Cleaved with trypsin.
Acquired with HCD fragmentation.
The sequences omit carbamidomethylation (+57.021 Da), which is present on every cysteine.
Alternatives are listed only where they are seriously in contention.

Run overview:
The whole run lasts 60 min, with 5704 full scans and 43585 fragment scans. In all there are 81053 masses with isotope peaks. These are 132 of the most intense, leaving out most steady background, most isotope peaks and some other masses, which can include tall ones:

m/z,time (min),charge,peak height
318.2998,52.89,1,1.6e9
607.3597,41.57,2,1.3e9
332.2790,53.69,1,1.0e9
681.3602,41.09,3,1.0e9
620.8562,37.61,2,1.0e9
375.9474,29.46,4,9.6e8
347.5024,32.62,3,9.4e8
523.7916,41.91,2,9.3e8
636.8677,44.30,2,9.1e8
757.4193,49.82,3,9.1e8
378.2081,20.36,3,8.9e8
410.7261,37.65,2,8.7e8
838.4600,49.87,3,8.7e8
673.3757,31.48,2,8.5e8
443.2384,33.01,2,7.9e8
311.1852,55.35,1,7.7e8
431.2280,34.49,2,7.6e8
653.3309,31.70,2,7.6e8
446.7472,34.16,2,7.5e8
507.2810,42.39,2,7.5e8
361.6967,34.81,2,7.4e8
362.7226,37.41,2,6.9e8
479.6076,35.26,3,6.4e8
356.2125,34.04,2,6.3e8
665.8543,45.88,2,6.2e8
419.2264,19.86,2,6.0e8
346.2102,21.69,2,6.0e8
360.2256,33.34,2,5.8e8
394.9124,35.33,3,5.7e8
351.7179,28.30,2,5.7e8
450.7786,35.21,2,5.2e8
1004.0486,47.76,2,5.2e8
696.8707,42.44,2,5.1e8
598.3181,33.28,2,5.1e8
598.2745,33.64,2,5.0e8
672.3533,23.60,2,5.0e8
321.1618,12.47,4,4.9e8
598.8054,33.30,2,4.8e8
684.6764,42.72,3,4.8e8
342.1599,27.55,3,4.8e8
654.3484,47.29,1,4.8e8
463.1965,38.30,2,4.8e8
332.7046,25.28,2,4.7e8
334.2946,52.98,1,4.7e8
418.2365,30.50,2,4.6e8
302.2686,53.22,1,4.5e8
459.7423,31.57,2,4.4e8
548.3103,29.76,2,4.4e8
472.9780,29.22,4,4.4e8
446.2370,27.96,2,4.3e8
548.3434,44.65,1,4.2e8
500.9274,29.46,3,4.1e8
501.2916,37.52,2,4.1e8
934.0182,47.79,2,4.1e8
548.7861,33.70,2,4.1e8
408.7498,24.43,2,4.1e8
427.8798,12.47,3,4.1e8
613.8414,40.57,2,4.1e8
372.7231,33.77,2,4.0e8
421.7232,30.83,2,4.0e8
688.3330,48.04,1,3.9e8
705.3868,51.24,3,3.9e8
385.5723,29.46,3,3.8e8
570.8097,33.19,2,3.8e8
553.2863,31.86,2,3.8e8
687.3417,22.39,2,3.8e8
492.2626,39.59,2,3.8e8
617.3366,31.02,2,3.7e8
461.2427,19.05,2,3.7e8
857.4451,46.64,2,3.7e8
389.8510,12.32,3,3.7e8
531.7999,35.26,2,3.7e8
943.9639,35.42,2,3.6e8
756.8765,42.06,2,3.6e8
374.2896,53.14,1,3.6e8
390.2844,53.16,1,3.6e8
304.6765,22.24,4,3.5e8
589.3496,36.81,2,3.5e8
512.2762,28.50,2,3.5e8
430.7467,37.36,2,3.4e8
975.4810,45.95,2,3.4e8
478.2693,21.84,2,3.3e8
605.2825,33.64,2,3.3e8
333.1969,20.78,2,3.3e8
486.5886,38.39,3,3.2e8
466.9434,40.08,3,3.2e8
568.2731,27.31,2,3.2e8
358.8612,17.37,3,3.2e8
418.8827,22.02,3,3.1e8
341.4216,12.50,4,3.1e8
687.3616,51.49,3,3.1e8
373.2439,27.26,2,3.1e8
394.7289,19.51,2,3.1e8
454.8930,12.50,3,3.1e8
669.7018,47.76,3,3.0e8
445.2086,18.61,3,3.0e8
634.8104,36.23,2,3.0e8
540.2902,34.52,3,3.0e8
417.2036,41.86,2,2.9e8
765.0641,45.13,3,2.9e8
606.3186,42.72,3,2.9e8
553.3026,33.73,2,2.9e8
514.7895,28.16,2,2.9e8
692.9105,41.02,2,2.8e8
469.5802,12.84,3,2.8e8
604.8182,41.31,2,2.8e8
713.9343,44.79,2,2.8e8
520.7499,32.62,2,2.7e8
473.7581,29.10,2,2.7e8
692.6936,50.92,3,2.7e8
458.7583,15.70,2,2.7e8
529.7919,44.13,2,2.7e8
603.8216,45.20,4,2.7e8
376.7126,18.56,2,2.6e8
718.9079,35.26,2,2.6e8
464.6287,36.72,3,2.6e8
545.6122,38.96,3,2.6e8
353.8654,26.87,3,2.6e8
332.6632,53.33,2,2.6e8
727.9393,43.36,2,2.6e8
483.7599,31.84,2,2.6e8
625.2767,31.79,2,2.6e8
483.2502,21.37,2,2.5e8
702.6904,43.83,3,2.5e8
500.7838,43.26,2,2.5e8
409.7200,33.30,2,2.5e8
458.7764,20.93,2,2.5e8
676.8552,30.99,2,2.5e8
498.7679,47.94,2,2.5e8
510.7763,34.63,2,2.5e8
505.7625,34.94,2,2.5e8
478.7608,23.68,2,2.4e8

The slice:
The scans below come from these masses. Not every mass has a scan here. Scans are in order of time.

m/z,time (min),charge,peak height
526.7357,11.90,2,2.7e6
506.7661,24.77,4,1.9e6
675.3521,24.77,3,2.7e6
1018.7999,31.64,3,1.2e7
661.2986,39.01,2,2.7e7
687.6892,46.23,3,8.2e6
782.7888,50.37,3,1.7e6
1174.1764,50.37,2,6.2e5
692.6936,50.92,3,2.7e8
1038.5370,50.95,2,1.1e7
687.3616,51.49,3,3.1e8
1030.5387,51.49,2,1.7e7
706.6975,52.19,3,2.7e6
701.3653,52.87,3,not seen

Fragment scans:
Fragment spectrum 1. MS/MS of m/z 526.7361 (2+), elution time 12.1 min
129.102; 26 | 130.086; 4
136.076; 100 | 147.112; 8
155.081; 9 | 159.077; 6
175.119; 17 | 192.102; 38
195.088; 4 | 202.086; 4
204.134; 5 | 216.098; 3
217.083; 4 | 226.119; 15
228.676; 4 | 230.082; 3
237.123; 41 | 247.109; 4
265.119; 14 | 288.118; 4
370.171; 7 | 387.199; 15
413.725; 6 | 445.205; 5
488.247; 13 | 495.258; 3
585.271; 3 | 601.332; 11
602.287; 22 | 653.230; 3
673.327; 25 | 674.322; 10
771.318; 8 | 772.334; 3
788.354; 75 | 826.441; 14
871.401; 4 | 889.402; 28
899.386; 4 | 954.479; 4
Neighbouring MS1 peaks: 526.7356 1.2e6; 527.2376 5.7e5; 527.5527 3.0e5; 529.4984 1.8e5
Labelled peaks:
175.119	y1
387.199	y3
488.247	y4
602.287	y5
673.327	y6
788.354	y7
889.402	y8
445.205	y8++
265.119	b2
370.171	y3-NH3
247.109	b2-H2O
237.123	a2
216.098	internal NT
217.083	internal TD
288.118	internal TDA
136.076	imm. Y
Top hit: YTDANTPDR
Assignment confidence: 99%
Not ruled out: none close

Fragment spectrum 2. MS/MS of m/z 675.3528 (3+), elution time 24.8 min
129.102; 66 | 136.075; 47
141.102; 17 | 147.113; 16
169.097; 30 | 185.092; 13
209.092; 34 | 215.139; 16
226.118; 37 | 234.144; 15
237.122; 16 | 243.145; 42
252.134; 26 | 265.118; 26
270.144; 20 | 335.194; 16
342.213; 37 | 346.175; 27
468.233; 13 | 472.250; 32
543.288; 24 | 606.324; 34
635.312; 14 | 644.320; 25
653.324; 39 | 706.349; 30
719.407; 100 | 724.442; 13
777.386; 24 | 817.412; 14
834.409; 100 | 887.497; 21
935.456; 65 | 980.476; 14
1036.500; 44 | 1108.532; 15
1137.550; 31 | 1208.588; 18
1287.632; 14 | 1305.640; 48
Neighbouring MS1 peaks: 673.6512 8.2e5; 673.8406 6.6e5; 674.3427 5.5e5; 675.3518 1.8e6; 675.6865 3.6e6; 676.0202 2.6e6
Labelled peaks:
147.113	y1
234.144	y2
335.194	y3
472.250	y4
543.288	y5
706.349	y6
777.386	y7
834.409	y8
935.456	y9
468.233	y9++
1036.500	y10
1137.550	y11
1208.588	y12
1305.640	y13
653.324	y13++
243.145	b2
342.213	b3
606.324	b5
719.407	b6
887.497	b8
129.102	y1-H2O
1287.632	y13-H2O
644.320	y13-H2O++
226.118	b2-NH3
141.102	internal PA-CO
169.097	internal PA
237.122	internal TY-CO
252.134	internal PAT-H2O
265.118	internal TY
270.144	internal PAT
136.075	imm. Y
Top hit: NKVTYLPATTTGAYAHTSK
Assignment confidence: 99%
Not ruled out: none close

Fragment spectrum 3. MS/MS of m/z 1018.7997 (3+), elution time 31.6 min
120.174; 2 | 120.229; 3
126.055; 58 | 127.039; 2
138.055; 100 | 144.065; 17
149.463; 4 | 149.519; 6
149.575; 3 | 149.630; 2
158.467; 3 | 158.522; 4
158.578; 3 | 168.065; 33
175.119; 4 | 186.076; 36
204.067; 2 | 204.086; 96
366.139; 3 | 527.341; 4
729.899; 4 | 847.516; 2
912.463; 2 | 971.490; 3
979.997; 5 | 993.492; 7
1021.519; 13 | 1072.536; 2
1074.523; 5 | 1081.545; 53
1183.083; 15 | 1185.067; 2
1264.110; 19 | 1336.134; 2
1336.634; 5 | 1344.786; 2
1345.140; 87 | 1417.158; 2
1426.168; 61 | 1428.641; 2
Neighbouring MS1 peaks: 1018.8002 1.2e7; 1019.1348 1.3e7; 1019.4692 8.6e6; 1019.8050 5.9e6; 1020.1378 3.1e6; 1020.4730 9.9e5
Labelled peaks: -
Top hit: not identified

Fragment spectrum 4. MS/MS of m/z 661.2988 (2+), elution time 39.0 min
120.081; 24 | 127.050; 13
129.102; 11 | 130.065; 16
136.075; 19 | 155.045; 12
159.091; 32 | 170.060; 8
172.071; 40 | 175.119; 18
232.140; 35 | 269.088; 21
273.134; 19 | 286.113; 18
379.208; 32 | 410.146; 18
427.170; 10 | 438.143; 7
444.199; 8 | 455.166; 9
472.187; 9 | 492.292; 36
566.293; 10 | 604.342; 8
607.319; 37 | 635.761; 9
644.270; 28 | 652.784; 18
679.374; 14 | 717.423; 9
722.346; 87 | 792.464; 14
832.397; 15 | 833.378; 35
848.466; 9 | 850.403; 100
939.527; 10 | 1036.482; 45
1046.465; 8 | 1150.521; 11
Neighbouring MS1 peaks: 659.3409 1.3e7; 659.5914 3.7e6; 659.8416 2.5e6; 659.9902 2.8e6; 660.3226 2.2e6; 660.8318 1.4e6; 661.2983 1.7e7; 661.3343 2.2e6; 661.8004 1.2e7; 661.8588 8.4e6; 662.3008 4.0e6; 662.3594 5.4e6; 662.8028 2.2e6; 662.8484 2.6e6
Labelled peaks:
175.119	y1
232.140	y2
379.208	y3
492.292	y4
607.319	y5
722.346	y6
850.403	y7
1036.482	y8
1150.521	y9
172.071	b2
286.113	b3
832.397	y7-H2O
833.378	y7-NH3
155.045	b2-NH3
269.088	b3-NH3
455.166	b4-NH3
652.784	precursor-NH3++
120.081	imm. F
159.091	imm. W
Top hit: GNNWQDDLFGR
Assignment confidence: 99%
Not ruled out: none close

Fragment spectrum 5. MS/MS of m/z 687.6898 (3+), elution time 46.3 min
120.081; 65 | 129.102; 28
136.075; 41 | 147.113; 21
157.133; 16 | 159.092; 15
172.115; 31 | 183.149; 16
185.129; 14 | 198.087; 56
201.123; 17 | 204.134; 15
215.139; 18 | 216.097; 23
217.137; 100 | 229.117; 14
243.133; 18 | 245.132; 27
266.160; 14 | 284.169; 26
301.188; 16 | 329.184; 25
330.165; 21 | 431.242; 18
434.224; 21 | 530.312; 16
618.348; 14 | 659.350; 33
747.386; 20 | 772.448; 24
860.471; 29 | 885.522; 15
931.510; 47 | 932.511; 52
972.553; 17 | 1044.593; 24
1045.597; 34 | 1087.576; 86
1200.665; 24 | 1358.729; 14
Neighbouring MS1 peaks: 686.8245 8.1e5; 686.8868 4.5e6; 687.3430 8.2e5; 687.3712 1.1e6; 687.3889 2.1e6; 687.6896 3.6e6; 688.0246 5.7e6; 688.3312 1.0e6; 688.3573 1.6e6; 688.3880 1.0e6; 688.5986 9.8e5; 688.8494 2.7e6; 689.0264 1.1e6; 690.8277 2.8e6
Labelled peaks:
147.113	y1
284.169	y2
431.242	y3
530.312	y4
659.350	y5
772.448	y6
885.522	y7
972.553	y8
1087.576	y9
1200.665	y10
1358.729	y12
245.132	b2
129.102	y1-H2O
266.160	y2-H2O
217.137	a2
157.133	internal AI-CO
185.129	internal AI
201.123	internal SL
215.139	internal LT
229.117	internal DL
243.133	internal LE
330.165	internal LTD
120.081	imm. F
Top hit: MLTDLESAIN(+0.98)SLIEVFHK
Assignment confidence: 99%
Not ruled out: none close

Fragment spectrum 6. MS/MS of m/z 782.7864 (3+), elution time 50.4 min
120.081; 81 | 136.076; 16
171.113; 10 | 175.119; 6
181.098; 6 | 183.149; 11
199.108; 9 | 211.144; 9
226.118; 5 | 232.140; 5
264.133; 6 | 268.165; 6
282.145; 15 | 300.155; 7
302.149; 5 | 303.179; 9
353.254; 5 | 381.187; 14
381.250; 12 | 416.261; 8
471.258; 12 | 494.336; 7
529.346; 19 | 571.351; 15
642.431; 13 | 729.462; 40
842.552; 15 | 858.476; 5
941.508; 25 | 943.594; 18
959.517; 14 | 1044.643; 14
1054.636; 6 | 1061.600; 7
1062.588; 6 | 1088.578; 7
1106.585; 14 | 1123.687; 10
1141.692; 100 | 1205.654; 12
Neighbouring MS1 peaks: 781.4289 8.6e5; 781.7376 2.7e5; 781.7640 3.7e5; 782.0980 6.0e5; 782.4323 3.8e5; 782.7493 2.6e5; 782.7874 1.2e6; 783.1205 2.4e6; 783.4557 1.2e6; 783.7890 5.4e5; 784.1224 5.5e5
Labelled peaks:
175.119	y1
232.140	y2
303.179	y3
416.261	y4
529.346	y5
642.431	y6
729.462	y7
842.552	y8
943.594	y9
1044.643	y10
1141.692	y11
571.351	y11++
211.144	b2
381.250	b4
494.336	b5
858.476	b9
959.517	b10
1106.585	b11
1205.654	b12
1123.687	y11-H2O
941.508	b10-H2O
1088.578	b11-H2O
183.149	a2
353.254	a4
171.113	internal AV
181.098	internal PT-H2O
199.108	internal PT
268.165	internal PAV
282.145	internal PTT-H2O
300.155	internal PTT
120.081	imm. F
136.076	imm. Y
Top hit: LPAVIGGSYTFVPTTISIILAGR
Assignment confidence: 99%
Not ruled out: none close

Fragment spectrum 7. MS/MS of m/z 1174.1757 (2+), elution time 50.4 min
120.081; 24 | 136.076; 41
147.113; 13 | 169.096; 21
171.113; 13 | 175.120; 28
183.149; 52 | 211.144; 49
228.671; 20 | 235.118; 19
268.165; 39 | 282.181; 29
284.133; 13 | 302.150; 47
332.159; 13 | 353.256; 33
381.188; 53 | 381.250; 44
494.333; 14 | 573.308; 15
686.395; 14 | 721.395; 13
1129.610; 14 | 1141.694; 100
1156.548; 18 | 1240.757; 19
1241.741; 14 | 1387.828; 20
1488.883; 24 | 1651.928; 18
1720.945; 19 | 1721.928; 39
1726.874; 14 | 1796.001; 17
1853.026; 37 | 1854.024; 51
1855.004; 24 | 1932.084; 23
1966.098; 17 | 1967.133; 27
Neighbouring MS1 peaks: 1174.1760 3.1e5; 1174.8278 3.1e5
Labelled peaks:
175.120	y1
1141.694	y11
1240.757	y12
1387.828	y13
1488.883	y14
1651.928	y15
1796.001	y17
1853.026	y18
1966.098	y19
211.144	b2
282.181	b3
381.250	b4
494.333	b5
1720.945	y16-H2O
1721.928	y16-NH3
183.149	a2
353.256	a4
169.096	internal PA
171.113	internal AV
268.165	internal PAV
120.081	imm. F
136.076	imm. Y
1854.024	y18 M+1
Top hit: LPAVIGGSYTFVPTTISIILAGR picked at isotope +1
Assignment confidence: 99%
Not ruled out: none close

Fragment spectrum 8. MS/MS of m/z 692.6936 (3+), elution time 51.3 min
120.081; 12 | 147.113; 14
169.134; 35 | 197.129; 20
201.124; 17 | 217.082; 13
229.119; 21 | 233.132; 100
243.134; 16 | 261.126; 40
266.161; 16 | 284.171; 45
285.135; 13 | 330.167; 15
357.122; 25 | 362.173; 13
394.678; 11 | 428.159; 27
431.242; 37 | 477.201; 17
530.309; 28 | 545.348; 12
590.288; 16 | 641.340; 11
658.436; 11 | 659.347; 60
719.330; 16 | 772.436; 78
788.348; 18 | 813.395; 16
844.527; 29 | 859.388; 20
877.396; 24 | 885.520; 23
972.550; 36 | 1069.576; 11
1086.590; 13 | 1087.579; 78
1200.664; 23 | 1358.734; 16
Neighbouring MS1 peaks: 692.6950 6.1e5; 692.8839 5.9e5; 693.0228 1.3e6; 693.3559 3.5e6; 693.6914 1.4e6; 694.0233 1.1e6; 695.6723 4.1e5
Relative to scan 5, this peptide measures about 15.01 Da heavier. Shared peaks include that scan's y1, y2, y3, y4, y5, y6, y7 and y8.
Labelled peaks:
147.113	y1
284.171	y2
431.242	y3
530.309	y4
659.347	y5
772.436	y6
885.520	y7
972.550	y8
1086.590	y9
261.126	b2
362.173	b3
477.201	b4
590.288	b5
719.330	b6
877.396	b8
266.161	y2-H2O
641.340	y5-H2O
1069.576	y9-NH3
197.129	b2-CH4SO
788.348	b7-H2O
813.395	b8-CH4SO
859.388	b8-H2O
233.132	a2
201.124	internal SL
217.082	internal TD
229.119	internal DL
243.134	internal LE
285.135	internal FH
330.167	internal LTD
120.081	imm. F
Top hit: M(+15.99)LTDLESAINSLIEVFHK
Assignment confidence: 99%
Not ruled out: none close

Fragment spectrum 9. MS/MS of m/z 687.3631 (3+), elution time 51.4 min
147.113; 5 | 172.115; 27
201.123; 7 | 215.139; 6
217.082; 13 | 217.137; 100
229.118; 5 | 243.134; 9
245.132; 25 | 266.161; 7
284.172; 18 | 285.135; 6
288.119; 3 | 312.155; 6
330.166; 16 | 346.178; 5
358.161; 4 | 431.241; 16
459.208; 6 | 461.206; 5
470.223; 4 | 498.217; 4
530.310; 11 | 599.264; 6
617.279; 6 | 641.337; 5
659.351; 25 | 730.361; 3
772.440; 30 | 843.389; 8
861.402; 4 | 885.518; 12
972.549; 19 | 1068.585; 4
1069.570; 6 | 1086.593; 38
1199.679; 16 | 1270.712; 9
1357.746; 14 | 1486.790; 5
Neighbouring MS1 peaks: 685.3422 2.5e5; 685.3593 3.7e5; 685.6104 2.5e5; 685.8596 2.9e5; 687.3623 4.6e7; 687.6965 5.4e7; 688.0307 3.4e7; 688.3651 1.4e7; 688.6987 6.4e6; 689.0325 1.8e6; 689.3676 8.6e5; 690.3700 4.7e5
Compared with scan 5, the neutral mass is about 0.98 Da lighter. Shared peaks include scan 5's y1, y2, y3, y4, y5, y6, y7 and y8. Shifted by that mass: scan 5's y9 to 1086.593, y10 to 1199.679, y12 to 1357.746.
Labelled peaks:
147.113	y1
284.172	y2
431.241	y3
530.310	y4
659.351	y5
772.440	y6
885.518	y7
972.549	y8
1086.593	y9
1199.679	y10
1270.712	y11
1357.746	y12
1486.790	y13
245.132	b2
346.178	b3
461.206	b4
861.402	b8
266.161	y2-H2O
641.337	y5-H2O
1068.585	y9-H2O
1069.570	y9-NH3
843.389	b8-H2O
217.137	a2
201.123	internal SL
215.139	internal LT
217.082	internal TD
229.118	internal DL
243.134	internal LE
285.135	internal FH
288.119	internal ESA
312.155	internal LTD-H2O
330.166	internal LTD
358.161	internal DLE
459.208	internal TDLE
Top hit: MLTDLESAINSLIEVFHK
Assignment confidence: 99%
Not ruled out: none close

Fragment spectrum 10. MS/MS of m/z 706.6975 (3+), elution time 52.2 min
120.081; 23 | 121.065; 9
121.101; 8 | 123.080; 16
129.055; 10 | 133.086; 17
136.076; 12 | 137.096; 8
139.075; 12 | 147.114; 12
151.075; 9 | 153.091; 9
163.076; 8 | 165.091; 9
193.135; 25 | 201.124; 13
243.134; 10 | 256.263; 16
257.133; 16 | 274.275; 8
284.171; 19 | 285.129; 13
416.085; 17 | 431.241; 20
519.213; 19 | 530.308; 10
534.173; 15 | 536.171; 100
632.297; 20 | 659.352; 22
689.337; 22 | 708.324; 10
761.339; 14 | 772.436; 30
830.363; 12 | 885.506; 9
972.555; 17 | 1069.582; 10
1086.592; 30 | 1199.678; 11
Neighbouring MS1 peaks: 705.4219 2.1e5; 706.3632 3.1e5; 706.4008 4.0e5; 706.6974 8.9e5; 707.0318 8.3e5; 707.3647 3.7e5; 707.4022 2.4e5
Against scan 8, the neutral mass is about 42.01 Da heavier. The peaks in common include that scan's y1, y2, y3, y4, y5, y6, y8 and y9. Moved by the same mass: scan 8's b4 to 519.213, b5 to 632.297, b6 to 761.339.
Labelled peaks:
147.114	y1
284.171	y2
431.241	y3
530.308	y4
659.352	y5
772.436	y6
972.555	y8
1086.592	y9
1199.678	y10
519.213	b4
632.297	b5
761.339	b6
285.129	b2-H2O
830.363	b7-H2O
201.124	internal SL
243.134	internal LE
120.081	imm. F
Top hit: (+42.01)-M(+15.99)LTDLESAINSLIEVFHK
Assignment confidence: 99%
Not ruled out: none close

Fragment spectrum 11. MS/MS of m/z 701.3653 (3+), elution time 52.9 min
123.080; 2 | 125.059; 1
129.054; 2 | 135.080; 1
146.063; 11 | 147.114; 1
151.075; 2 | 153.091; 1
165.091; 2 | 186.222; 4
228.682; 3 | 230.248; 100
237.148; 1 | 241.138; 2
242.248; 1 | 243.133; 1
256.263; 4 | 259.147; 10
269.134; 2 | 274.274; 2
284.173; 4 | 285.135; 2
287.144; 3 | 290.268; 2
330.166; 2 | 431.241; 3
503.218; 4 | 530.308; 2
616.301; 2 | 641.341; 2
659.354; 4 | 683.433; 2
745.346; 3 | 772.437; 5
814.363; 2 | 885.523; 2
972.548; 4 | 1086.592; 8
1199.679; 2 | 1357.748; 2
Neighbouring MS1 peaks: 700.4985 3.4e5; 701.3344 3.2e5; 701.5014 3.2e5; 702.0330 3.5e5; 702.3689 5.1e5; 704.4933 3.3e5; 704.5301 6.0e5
Compared with scan 10, the neutral mass is about 16.00 Da lighter. Shared peaks include that scan's y2, y3, y4, y5, y6, y8, y9 and y10. Shifted by that mass: that scan's b4 to 503.218, b5 to 616.301, b6 to 745.346.
Labelled peaks:
147.114	y1
284.173	y2
431.241	y3
530.308	y4
659.354	y5
772.437	y6
885.523	y7
972.548	y8
1086.592	y9
1199.679	y10
1357.748	y12
287.144	b2
503.218	b4
616.301	b5
745.346	b6
641.341	y5-H2O
269.134	b2-H2O
814.363	b7-H2O
146.063	a1
259.147	a2
330.166	internal LTD
Top hit: (+42.01)-MLTDLESAINSLIEVFHK
Assignment confidence: 99%
Not ruled out: none close

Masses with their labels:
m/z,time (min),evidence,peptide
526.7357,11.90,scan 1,YTDANTPDR
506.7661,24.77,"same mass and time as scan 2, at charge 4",NKVTYLPATTTGAYAHTSK
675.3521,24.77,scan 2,NKVTYLPATTTGAYAHTSK
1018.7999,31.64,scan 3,not assigned
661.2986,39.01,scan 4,GNNWQDDLFGR
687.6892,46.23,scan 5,MLTDLESAIN(+0.98)SLIEVFHK
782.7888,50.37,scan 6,LPAVIGGSYTFVPTTISIILAGR
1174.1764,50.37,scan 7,LPAVIGGSYTFVPTTISIILAGR picked at isotope +1
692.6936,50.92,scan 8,M(+15.99)LTDLESAINSLIEVFHK
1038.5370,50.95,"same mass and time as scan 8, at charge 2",M(+15.99)LTDLESAINSLIEVFHK
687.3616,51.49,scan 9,MLTDLESAINSLIEVFHK
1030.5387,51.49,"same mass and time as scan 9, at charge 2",MLTDLESAINSLIEVFHK
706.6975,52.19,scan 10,(+42.01)-M(+15.99)LTDLESAINSLIEVFHK
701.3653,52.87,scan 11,(+42.01)-MLTDLESAINSLIEVFHK